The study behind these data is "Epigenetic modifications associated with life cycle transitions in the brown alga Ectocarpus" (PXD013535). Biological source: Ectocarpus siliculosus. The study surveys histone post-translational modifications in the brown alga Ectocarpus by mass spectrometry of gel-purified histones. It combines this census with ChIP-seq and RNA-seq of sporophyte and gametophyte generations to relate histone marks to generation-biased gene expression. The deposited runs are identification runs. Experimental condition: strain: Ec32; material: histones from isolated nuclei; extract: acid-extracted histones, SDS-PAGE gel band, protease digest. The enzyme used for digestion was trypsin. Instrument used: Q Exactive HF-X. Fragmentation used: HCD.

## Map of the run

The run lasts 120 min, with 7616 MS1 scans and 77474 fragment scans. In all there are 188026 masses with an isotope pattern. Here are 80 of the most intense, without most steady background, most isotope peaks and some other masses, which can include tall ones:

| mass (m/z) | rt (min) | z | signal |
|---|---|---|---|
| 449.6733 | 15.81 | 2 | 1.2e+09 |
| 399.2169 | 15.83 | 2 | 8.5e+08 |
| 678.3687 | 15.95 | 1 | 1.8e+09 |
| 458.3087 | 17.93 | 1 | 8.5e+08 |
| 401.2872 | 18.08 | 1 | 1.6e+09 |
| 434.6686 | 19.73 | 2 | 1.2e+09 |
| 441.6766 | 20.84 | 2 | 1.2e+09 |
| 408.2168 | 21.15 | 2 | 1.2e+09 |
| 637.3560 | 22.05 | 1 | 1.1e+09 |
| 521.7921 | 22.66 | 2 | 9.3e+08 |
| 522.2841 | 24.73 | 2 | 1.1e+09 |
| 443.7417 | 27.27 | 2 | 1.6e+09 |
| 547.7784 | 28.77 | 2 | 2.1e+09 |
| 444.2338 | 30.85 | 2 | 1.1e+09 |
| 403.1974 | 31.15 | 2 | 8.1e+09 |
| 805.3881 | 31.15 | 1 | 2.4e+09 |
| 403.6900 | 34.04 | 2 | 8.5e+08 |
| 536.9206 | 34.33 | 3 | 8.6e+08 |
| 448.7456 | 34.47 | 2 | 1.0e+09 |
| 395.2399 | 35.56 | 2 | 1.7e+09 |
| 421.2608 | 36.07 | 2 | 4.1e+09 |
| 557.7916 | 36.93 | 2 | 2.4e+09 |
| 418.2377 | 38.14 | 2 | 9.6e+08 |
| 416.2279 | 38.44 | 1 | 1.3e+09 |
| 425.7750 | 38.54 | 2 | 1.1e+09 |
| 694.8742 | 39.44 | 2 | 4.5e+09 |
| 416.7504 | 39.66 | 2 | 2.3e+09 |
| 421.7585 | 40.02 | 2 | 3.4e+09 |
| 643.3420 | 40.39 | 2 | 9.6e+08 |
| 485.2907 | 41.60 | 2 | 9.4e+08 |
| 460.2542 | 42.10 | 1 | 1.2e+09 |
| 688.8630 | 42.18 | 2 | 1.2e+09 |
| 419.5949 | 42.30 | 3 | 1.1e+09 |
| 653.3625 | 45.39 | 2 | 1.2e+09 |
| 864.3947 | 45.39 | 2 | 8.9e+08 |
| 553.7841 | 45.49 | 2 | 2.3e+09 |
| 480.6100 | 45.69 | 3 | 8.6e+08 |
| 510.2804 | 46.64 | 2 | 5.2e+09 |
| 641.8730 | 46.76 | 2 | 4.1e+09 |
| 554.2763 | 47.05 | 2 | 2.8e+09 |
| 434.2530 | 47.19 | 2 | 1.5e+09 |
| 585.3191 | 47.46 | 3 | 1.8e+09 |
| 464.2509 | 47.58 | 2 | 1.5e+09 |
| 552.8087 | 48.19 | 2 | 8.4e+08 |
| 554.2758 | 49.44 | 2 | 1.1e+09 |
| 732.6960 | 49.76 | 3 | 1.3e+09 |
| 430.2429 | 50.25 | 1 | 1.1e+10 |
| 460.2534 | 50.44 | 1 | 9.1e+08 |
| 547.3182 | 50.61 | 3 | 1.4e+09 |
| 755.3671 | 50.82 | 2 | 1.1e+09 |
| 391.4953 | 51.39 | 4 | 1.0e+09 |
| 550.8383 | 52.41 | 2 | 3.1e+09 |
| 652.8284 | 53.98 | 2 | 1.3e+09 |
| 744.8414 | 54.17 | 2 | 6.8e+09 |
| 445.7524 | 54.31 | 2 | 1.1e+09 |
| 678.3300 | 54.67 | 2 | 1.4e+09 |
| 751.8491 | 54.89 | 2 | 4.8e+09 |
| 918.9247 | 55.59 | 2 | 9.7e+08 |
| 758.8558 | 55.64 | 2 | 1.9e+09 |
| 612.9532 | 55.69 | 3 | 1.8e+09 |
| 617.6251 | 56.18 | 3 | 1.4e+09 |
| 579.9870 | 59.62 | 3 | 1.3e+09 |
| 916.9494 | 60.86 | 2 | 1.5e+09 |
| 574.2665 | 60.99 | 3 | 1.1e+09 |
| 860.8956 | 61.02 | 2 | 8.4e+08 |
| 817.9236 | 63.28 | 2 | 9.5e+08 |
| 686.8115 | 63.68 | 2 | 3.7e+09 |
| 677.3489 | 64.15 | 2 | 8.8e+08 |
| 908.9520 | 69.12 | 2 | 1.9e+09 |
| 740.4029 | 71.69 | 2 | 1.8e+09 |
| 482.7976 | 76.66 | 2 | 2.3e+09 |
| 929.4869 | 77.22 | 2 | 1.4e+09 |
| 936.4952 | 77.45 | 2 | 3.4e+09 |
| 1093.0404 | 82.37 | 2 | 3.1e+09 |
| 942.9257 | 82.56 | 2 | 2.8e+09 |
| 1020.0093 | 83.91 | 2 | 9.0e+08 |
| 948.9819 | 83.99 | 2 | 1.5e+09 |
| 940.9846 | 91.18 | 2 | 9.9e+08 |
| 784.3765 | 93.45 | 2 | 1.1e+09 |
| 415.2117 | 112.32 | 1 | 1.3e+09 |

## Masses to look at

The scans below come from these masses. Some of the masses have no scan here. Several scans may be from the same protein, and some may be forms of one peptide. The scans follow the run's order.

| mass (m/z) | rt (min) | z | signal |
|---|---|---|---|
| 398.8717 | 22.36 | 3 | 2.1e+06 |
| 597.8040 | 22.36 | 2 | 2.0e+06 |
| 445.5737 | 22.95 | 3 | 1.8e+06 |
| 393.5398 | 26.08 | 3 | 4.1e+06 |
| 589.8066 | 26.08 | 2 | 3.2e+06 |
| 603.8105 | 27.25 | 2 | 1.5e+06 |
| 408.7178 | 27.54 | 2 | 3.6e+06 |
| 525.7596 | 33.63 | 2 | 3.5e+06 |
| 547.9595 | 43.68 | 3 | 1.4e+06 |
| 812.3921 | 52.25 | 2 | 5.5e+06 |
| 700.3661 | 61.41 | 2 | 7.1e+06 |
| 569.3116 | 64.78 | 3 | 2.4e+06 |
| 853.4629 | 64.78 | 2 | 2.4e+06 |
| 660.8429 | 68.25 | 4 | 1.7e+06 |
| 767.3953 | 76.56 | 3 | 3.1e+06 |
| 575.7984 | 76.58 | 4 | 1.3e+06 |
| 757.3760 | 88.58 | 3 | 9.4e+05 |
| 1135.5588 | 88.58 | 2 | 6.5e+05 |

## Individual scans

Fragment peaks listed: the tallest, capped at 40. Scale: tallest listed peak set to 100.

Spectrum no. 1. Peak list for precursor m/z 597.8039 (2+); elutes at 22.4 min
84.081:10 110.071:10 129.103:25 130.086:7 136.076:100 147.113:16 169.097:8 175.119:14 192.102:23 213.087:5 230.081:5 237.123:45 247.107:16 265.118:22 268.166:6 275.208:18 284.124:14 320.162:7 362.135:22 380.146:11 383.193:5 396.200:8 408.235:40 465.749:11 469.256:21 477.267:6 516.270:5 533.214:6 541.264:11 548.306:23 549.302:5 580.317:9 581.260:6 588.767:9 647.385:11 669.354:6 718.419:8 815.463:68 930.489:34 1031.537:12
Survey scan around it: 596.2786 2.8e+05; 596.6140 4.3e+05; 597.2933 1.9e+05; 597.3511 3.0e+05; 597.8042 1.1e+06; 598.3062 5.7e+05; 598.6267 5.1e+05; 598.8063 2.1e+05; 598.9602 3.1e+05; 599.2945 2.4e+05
Fragment matches: 147.113 [y1+]; 275.208 [y2+]; 477.267 [y4+]; 548.306 [y5+]; 815.463 [y8+]; 408.235 [y8++]; 930.489 [y9+]; 465.749 [y9++]; 1031.537 [y10+]; 516.270 [y10++]; 265.118 [b2+]; 380.146 [b3+]; 129.103 [y1-H2O+]; 130.086 [y1-NH3+]; 247.107 [b2-H2O+]; 362.135 [b3-H2O+]; 237.123 [a2+]; 169.097 [PA internal]; 213.087 [DP internal]; 268.166 [PAV internal]; 284.124 [DPA internal]; 383.193 [DPAV internal]; 541.264 [PAVASD internal]; 84.081 [imm. K-NH3]; 136.076 [imm. Y]
Best match: YTDPAVASDKK (confidence 0.99)
From: a variant or close relative of Molecular chaperones HSP70/HSC70, HSP70 superfamily (HSP, D7FK90)

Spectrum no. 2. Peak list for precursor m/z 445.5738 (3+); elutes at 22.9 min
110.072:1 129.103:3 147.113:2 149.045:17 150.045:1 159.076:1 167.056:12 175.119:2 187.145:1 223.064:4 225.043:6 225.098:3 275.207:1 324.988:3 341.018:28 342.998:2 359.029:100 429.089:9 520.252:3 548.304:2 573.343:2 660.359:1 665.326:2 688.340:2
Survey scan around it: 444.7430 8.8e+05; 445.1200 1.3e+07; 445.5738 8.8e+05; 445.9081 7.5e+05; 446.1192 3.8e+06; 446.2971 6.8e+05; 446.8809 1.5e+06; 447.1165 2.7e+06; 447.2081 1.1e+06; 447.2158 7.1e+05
Fragment matches: 147.113 [y1+]; 275.207 [y2+]; 548.304 [y5+]; 520.252 [b4+]; 688.340 [b6+]; 129.103 [y1-H2O+]
Best match: RFTDPAVASDKK (confidence 0.90)
From: Molecular chaperones HSP70/HSC70, HSP70 superfamily (HSP, D7FK90)

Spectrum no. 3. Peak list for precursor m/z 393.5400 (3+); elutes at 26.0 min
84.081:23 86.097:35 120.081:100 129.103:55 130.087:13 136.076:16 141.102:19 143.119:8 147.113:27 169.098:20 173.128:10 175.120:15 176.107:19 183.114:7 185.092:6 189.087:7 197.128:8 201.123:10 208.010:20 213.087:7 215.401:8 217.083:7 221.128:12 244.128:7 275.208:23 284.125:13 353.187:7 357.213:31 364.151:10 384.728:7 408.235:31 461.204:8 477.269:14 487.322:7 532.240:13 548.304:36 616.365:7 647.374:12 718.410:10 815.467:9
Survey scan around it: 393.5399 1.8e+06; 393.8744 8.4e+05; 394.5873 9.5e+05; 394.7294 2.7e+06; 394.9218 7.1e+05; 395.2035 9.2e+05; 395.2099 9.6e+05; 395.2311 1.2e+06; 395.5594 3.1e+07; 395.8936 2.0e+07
Compared with scan 2, this peptide measures about 156.10 Da lighter. Shared peaks include scan 2's y1+, y2+ and y5+. Shifted by that mass: scan 2's b4+ to 364.151 (b3+ here), b6+ to 532.240 (b5+ here).
Fragment matches: 147.113 [y1+]; 275.208 [y2+]; 477.269 [y4+]; 548.304 [y5+]; 647.374 [y6+]; 718.410 [y7+]; 815.467 [y8+]; 408.235 [y8++]; 364.151 [b3+]; 461.204 [b4+]; 532.240 [b5+]; 129.103 [y1-H2O+]; 130.087 [y1-NH3+]; 221.128 [a2+]; 141.102 [PA-CO internal]; 169.098 [PA internal]; 185.092 [DP-CO internal]; 189.087 [TD-CO internal]; 213.087 [DP internal]; 217.083 [TD internal]; 244.128 [DK internal]; 284.125 [DPA internal]; 84.081 [imm. K-NH3]; 120.081 [imm. F]
Best match: FTDPAVASDKK (confidence 0.99)
From: Molecular chaperones HSP70/HSC70, HSP70 superfamily (HSP, D7FK90)

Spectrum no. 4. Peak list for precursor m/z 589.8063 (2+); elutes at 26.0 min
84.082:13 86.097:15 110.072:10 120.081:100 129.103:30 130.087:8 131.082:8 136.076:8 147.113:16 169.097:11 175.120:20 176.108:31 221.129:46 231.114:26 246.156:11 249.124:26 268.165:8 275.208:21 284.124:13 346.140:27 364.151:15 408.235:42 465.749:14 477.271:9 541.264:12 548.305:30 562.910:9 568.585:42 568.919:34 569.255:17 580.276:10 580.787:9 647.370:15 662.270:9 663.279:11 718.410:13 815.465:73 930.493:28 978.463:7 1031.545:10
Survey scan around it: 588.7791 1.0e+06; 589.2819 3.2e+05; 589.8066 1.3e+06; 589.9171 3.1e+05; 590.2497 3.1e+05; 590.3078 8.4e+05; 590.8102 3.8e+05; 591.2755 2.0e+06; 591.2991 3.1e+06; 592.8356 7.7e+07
Same neutral mass as scan 3, at another charge and at about the same time. Shared peaks include scan 3's y1+, y2+, y4+, y5+, y6+, y7+, y8+ and y8++.
Fragment matches: 147.113 [y1+]; 275.208 [y2+]; 477.271 [y4+]; 548.305 [y5+]; 647.370 [y6+]; 718.410 [y7+]; 815.465 [y8+]; 408.235 [y8++]; 930.493 [y9+]; 465.749 [y9++]; 1031.545 [y10+]; 249.124 [b2+]; 364.151 [b3+]; 129.103 [y1-H2O+]; 130.087 [y1-NH3+]; 231.114 [b2-H2O+]; 346.140 [b3-H2O+]; 221.129 [a2+]; 169.097 [PA internal]; 268.165 [PAV internal]; 284.124 [DPA internal]; 541.264 [PAVASD internal]; 84.082 [imm. K-NH3]; 120.081 [imm. F]
Best match: FTDPAVASDKK (confidence 0.99)
From: Molecular chaperones HSP70/HSC70, HSP70 superfamily (HSP, D7FK90)

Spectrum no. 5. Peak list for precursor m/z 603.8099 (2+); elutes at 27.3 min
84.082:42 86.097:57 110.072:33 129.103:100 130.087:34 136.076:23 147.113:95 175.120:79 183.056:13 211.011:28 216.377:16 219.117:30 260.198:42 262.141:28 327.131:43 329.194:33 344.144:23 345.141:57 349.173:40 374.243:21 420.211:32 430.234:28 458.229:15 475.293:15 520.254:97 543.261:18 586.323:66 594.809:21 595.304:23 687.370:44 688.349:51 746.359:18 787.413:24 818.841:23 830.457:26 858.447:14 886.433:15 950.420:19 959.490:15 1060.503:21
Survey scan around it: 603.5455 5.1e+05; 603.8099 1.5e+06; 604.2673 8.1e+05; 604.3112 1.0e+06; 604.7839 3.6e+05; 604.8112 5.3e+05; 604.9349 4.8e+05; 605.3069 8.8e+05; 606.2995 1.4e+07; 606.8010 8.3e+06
Compared with scan 2, this peptide measures about 128.09 Da lighter. The peaks in common include that scan's b4+, b6+ and y1+. Moved by the same mass: that scan's y5+ to 420.211 (y4+ here).
Fragment matches: 147.113 [y1+]; 262.141 [y2+]; 349.173 [y3+]; 420.211 [y4+]; 687.370 [y7+]; 520.254 [b4+]; 688.349 [b6+]; 787.413 [b7+]; 858.447 [b8+]; 1060.503 [b10+]; 129.103 [y1-H2O+]; 130.087 [y1-NH3+]; 830.457 [a8+]; 594.809 [p-H2O++]; 595.304 [p-NH3++]; 84.082 [imm. K-NH3]
Best match: RFTDPAVASDK (confidence 0.99)
From: Molecular chaperones HSP70/HSC70, HSP70 superfamily (HSP, D7FK90)

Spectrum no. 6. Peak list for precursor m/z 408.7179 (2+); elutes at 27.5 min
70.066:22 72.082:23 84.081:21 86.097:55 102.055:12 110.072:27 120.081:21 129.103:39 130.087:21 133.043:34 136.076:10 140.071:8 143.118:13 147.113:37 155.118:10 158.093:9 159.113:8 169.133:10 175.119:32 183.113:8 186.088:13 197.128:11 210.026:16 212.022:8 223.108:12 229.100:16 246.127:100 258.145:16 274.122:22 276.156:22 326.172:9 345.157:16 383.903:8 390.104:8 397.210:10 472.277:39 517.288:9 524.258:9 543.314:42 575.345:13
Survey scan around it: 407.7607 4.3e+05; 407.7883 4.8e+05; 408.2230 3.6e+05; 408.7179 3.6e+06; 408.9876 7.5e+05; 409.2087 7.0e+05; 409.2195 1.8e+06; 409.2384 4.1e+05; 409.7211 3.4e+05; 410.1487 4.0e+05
Fragment matches: 147.113 [y1+]; 276.156 [y2+]; 472.277 [y4+]; 543.314 [y5+]; 274.122 [b2+]; 345.157 [b3+]; 129.103 [y1-H2O+]; 130.087 [y1-NH3+]; 258.145 [y2-H2O+]; 133.043 [a1+]; 246.127 [a2+]; 169.133 [PV-CO internal]; 197.128 [PV internal]; 326.172 [PVE internal]; 397.210 [APVE internal]; 70.066 [imm. P]; 72.082 [imm. V]; 84.081 [imm. K-NH3]; 86.097 [imm. L/I]; 102.055 [imm. E]
Best match: C[Carbamidomethyl]LAPVEK (confidence 0.95)
From: a variant or close relative of Molecular chaperones HSP70/HSC70, HSP70 superfamily (HSP, D7FK90)

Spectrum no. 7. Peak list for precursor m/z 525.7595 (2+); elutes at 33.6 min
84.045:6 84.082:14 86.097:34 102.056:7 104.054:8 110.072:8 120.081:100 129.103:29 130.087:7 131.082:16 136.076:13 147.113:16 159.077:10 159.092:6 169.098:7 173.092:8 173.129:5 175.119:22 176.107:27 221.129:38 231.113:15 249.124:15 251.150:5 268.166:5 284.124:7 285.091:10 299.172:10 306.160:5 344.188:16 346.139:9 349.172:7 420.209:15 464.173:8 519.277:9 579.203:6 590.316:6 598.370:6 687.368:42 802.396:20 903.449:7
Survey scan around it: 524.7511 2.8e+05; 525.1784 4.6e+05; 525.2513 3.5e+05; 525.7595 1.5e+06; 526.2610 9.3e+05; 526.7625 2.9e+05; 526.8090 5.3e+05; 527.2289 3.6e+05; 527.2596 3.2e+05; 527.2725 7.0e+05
Compared with scan 4, this peptide measures about 128.09 Da lighter. Recurring here: that scan's b2+ and y1+. Shifted by that mass: that scan's y4+ to 349.172 (y3+ here), y5+ to 420.209 (y4+ here), y6+ to 519.277 (y5+ here), y7+ to 590.316 (y6+ here), y8+ to 687.368 (y7+ here).
Fragment matches: 147.113 [y1+]; 349.172 [y3+]; 420.209 [y4+]; 519.277 [y5+]; 590.316 [y6+]; 687.368 [y7+]; 344.188 [y7++]; 802.396 [y8+]; 903.449 [y9+]; 249.124 [b2+]; 129.103 [y1-H2O+]; 130.087 [y1-NH3+]; 231.113 [b2-H2O+]; 346.139 [b3-H2O+]; 221.129 [a2+]; 131.082 [AS-CO internal]; 159.077 [AS internal]; 169.098 [PA internal]; 268.166 [PAV internal]; 284.124 [DPA internal]; 84.082 [imm. K-NH3]; 120.081 [imm. F]
Best match: FTDPAVASDK (confidence 0.99)
From: Molecular chaperones HSP70/HSC70, HSP70 superfamily (HSP, D7FK90)

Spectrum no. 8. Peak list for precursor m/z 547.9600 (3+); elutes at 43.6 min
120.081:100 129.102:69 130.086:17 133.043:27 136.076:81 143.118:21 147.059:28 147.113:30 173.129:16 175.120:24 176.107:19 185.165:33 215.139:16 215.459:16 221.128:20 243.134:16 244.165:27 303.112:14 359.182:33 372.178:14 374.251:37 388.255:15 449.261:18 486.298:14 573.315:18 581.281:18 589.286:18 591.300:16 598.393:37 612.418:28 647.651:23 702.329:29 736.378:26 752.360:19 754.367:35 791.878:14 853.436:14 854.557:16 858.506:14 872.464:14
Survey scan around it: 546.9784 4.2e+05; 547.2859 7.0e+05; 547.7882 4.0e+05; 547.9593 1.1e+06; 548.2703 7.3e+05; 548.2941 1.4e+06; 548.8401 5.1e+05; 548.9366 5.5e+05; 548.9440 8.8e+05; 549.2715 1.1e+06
Fragment matches: 147.113 [y1+]; 388.255 [y3+]; 598.393 [y5+]; 872.464 [y7+]; 129.102 [y1-H2O+]; 130.086 [y1-NH3+]; 120.081 [b2-H2O++]; 133.043 [imm. C(cam)]
Best match: QKDLEGVC[Carbamidomethyl]NPIIQK (confidence 0.90)
From: a variant or close relative of Molecular chaperones HSP70/HSC70, HSP70 superfamily (HSP, D7FK90)

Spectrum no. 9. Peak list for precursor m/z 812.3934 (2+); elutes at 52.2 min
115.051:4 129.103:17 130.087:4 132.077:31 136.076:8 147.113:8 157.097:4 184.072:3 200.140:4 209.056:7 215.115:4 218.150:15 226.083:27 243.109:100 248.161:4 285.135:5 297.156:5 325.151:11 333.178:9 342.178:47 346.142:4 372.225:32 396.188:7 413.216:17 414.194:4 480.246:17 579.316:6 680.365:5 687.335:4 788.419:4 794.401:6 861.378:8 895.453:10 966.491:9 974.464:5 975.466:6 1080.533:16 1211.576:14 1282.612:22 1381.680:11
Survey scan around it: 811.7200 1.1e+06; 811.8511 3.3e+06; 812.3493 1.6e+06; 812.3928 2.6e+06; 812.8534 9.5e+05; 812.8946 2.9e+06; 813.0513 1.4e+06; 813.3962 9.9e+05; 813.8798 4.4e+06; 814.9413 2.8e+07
Fragment matches: 147.113 [y1+]; 218.150 [y2+]; 333.178 [y3+]; 480.246 [y4+]; 579.316 [y5+]; 680.365 [y6+]; 794.401 [y7+]; 895.453 [y8+]; 966.491 [y9+]; 1080.533 [y10+]; 1211.576 [y11+]; 1282.612 [y12+]; 1381.680 [y13+]; 243.109 [b2+]; 342.178 [b3+]; 413.216 [b4+]; 129.103 [y1-H2O+]; 130.087 [y1-NH3+]; 200.140 [y2-H2O+]; 226.083 [b2-NH3+]; 325.151 [b3-NH3+]; 396.188 [b4-NH3+]; 215.115 [a2+]
Best match: NQVAMNATNTVFDAK (confidence 0.99)
From: Molecular chaperones HSP70/HSC70, HSP70 superfamily (HSP, D7FK90)

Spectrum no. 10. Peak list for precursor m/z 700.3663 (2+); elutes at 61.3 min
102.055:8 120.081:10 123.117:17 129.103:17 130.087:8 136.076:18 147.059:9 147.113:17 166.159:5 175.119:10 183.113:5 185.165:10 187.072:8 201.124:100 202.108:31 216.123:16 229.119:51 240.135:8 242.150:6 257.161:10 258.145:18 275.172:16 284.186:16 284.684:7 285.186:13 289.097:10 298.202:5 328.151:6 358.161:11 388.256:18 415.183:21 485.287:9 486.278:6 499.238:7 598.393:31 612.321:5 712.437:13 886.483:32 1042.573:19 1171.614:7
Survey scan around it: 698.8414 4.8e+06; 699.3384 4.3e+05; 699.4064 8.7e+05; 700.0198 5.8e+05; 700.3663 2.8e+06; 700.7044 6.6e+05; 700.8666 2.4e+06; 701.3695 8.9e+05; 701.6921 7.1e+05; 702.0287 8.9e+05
Compared with scan 8, the neutral mass is about 242.14 Da lighter. The peaks in common include that scan's y1+, y3+ and y5+.
Fragment matches: 147.113 [y1+]; 275.172 [y2+]; 388.256 [y3+]; 598.393 [y5+]; 712.437 [y6+]; 886.483 [y7+]; 1042.573 [y9+]; 1171.614 [y10+]; 229.119 [b2+]; 358.161 [b3+]; 415.183 [b4+]; 129.103 [y1-H2O+]; 130.087 [y1-NH3+]; 257.161 [y2-H2O+]; 258.145 [y2-NH3+]; 201.124 [a2+]; 187.072 [EG internal]; 242.150 [IQ internal]; 289.097 [C[Propionamide]N internal]; 499.238 [C[Propionamide]NPI internal]; 102.055 [imm. E]
Best match: DLEGVC[Propionamide]NPIIQK (confidence 0.90)
From: a variant or close relative of Molecular chaperones HSP70/HSC70, HSP70 superfamily (HSP, D7FK90)

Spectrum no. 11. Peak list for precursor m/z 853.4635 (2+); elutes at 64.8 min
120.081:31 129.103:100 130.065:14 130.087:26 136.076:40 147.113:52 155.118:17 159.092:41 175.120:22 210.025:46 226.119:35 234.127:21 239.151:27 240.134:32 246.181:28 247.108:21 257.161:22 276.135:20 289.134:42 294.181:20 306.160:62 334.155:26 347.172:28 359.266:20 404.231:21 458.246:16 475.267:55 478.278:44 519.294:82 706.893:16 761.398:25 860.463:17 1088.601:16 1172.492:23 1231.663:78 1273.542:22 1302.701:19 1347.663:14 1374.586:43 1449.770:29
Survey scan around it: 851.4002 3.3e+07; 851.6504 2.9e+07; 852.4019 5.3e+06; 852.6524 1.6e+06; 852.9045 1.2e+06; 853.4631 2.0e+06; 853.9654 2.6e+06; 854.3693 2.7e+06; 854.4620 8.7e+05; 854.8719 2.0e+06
Fragment matches: 147.113 [y1+]; 246.181 [y2+]; 359.266 [y3+]; 1231.663 [y11+]; 1302.701 [y12+]; 1449.770 [y13+]; 257.161 [b2+]; 404.231 [b3+]; 475.267 [b4+]; 1347.663 [b12+]; 129.103 [y1-H2O+]; 130.087 [y1-NH3+]; 239.151 [b2-H2O+]; 240.134 [b2-NH3+]; 347.172 [QFA internal]; 120.081 [imm. F]
Best match: KQFAPEEISSMVLVK (confidence 0.90)
From: Molecular chaperones HSP70/HSC70, HSP70 superfamily (HSP, D7FK90)

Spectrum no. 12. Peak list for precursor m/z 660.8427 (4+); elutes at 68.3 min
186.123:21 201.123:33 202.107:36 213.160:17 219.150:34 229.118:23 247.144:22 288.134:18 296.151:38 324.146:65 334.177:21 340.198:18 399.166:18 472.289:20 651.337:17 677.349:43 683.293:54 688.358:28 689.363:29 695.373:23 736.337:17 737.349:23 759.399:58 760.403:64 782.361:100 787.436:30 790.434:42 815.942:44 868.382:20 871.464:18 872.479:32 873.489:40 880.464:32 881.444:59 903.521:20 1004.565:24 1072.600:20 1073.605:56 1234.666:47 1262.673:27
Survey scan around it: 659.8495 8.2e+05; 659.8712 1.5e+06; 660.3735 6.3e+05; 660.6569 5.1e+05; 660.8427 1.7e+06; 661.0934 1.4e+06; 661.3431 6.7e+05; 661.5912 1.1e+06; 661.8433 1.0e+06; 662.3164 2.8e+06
Fragment matches: 695.373 [y6+]; 1234.666 [y11+]; 787.436 [y15++]; 815.942 [y16++]; 880.464 [y17++]; 324.146 [b2+]; 683.293 [b5+]; 782.361 [b6+]; 871.464 [y17-H2O++]; 296.151 [a2+]; 186.123 [GK internal]; 201.123 [VE-CO internal]; 229.118 [VE internal]; 340.198 [PGGK internal]
Best match: HWPFDVVEGPGGKPTIEVSFKGEK (confidence 0.90)
From: a variant or close relative of Molecular chaperones HSP70/HSC70, HSP70 superfamily (HSP, D7FK90)
Likely co-fragmented peptide: FVSLIASEPSIR/2 at m/z 659.87, with 247.144 [b2+]; 334.177 [b3+]; 472.289 [y4+]; 688.358 [y6+]; 759.399 [y7+]; 872.479 [y8+]; 1072.600 [y10+]

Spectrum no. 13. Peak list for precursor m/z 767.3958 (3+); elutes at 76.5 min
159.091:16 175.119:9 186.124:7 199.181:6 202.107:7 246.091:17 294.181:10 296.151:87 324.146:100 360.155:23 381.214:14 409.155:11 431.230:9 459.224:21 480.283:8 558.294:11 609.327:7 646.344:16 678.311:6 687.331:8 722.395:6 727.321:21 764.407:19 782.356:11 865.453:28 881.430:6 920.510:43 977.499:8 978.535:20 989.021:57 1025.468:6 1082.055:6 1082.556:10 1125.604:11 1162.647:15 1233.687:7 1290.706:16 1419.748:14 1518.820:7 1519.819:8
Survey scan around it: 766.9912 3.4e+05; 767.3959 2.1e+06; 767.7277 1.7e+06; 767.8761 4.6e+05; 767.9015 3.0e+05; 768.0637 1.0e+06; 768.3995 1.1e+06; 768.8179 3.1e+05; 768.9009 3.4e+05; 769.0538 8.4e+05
Fragment matches: 294.181 [y2+]; 381.214 [y3+]; 480.283 [y4+]; 609.327 [y5+]; 920.510 [y8+]; 1162.647 [y11+]; 1233.687 [y12+]; 1290.706 [y13+]; 1419.748 [y14+]; 1518.820 [y15+]; 989.021 [y19++]; 1082.055 [y20++]; 324.146 [b2+]; 782.356 [b6+]; 881.430 [b7+]; 296.151 [a2+]; 186.124 [GK internal]; 360.155 [PFD internal]; 459.224 [PFDV internal]; 558.294 [PFDVV internal]; 687.331 [PFDVVE internal]; 159.091 [imm. W]; 1082.556 [y20++ isotope]; 1519.819 [y15+ isotope]
Best match: HWPFDVVEGAGGKPTIEVSFK (confidence 0.99)
From: Molecular chaperones HSP70/HSC70, HSP70 superfamily (HSP, D7FK90)

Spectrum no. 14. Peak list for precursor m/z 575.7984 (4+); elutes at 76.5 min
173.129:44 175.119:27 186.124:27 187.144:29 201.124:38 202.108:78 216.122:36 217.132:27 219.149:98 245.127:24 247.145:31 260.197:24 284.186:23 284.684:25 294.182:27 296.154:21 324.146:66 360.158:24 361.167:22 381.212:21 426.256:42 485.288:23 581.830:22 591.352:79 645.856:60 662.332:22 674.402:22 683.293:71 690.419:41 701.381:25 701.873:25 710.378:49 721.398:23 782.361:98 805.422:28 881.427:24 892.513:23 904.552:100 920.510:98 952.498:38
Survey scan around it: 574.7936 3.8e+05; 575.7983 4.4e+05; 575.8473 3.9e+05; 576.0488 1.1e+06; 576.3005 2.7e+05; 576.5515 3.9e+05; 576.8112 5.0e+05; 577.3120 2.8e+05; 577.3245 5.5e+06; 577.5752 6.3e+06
The same neutral mass as scan 13, at another charge and at about the same time. Recurring here: that scan's b2+, b6+, b7+, y2+, y3+ and y8+.
Fragment matches: 294.182 [y2+]; 381.212 [y3+]; 920.510 [y8+]; 581.830 [y11++]; 645.856 [y13++]; 710.378 [y14++]; 324.146 [b2+]; 683.293 [b5+]; 782.361 [b6+]; 881.427 [b7+]; 296.154 [a2+]; 360.158 [PFD internal]
Best match: HWPFDVVEGAGGKPTIEVSFK (confidence 0.90)
From: Molecular chaperones HSP70/HSC70, HSP70 superfamily (HSP, D7FK90)

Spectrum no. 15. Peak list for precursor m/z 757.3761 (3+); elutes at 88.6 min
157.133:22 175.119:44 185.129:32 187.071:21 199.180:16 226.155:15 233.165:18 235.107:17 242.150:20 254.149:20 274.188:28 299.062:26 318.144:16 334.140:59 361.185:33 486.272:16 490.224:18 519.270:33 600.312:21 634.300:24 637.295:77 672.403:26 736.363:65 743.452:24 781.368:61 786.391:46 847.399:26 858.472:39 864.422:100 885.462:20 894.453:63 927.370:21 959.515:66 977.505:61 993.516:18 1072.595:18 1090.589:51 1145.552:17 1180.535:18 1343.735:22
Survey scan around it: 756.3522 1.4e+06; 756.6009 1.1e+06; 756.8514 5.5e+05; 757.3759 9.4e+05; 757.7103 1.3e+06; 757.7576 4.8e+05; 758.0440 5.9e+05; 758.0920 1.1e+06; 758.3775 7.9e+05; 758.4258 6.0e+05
Fragment matches: 175.119 [y1+]; 361.185 [y3+]; 490.224 [y4+]; 637.295 [y5+]; 736.363 [y6+]; 864.422 [y7+]; 977.505 [y8+]; 1090.589 [y9+]; 1343.735 [y12+]; 235.107 [b2+]; 1180.535 [b11+]; 847.399 [y7-NH3+]; 318.144 [b3-H2O+]; 187.071 [AD internal]; 242.150 [IQ internal]; 254.149 [PGV internal]; 334.140 [FEG internal]
Best match: FSTYADNQPGVLIQVFEGER (confidence 0.99)
From: a variant or close relative of Molecular chaperones HSP70/HSC70, HSP70 superfamily (HSP, D7FK90)
Likely co-fragmented peptide: LASSGLNIIAATSLTDAAQQVVK/3 at m/z 757.76, with 185.129 [b2+]; 672.403 [y6+]; 858.472 [y8+]; 959.515 [y9+]; 1072.595 [y10+]

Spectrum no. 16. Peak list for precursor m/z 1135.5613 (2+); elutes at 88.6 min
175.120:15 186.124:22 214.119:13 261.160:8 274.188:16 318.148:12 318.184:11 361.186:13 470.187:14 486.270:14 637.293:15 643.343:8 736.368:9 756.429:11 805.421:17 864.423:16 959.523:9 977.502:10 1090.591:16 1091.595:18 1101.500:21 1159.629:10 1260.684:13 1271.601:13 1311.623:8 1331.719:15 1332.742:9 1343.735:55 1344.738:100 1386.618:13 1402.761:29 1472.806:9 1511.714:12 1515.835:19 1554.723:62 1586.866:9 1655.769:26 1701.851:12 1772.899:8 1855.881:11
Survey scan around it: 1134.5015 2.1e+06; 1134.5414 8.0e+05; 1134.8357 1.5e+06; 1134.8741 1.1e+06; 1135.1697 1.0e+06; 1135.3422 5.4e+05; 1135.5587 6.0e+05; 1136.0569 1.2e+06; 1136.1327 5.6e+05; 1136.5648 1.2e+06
Same neutral mass as scan 15, at another charge and at about the same time. Shared peaks include scan 15's y1+, y3+, y5+, y6+, y7+, y8+, y9+ and y12+.
Fragment matches: 175.120 [y1+]; 361.186 [y3+]; 637.293 [y5+]; 736.368 [y6+]; 864.423 [y7+]; 977.502 [y8+]; 1090.591 [y9+]; 1343.735 [y12+]; 318.148 [b3-H2O+]; 1091.595 [y9+ isotope]
Best match: FSTYADNQPGVLIQVFEGER (confidence 0.90)
From: a variant or close relative of Molecular chaperones HSP70/HSC70, HSP70 superfamily (HSP, D7FK90)
Likely co-fragmented peptide: LASSGLNIIAATSLTDAAQQVVK/2 at m/z 1136.13, with 643.343 [b7+]; 756.429 [b8+]; 959.523 [y9+]; 1159.629 [y11+]; 1260.684 [y12+]; 1331.719 [y13+]; 1402.761 [y14+]; 1515.835 [y15+]

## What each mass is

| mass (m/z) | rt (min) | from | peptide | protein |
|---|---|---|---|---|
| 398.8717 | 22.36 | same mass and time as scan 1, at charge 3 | YTDPAVASDKK | a variant or close relative of HSP |
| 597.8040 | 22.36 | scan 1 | YTDPAVASDKK | a variant or close relative of HSP |
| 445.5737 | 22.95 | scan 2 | RFTDPAVASDKK | HSP |
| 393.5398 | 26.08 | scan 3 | FTDPAVASDKK | HSP |
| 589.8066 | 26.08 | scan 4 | FTDPAVASDKK | HSP |
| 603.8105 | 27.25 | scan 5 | RFTDPAVASDK | HSP |
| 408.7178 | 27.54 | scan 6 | C[Carbamidomethyl]LAPVEK | a variant or close relative of HSP |
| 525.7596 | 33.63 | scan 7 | FTDPAVASDK | HSP |
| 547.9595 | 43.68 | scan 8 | QKDLEGVC[Carbamidomethyl]NPIIQK | a variant or close relative of HSP |
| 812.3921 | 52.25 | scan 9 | NQVAMNATNTVFDAK | HSP |
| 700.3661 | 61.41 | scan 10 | DLEGVC[Propionamide]NPIIQK | a variant or close relative of HSP |
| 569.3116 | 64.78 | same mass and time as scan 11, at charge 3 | KQFAPEEISSMVLVK | HSP |
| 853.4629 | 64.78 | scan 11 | KQFAPEEISSMVLVK | HSP |
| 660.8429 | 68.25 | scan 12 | HWPFDVVEGPGGKPTIEVSFKGEK | a variant or close relative of HSP |
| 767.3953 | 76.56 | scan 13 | HWPFDVVEGAGGKPTIEVSFK | HSP |
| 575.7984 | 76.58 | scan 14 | HWPFDVVEGAGGKPTIEVSFK | HSP |
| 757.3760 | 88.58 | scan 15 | FSTYADNQPGVLIQVFEGER | a variant or close relative of HSP |
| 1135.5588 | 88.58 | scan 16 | FSTYADNQPGVLIQVFEGER | a variant or close relative of HSP |

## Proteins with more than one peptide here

- Scans 1, 2, 3, 4, 5, 6, 7, 8, 9, 10, 11, 12, 13, 14, 15 and 16: 13 peptides of Molecular chaperones HSP70/HSC70, HSP70 superfamily (HSP, D7FK90) or of its close relatives.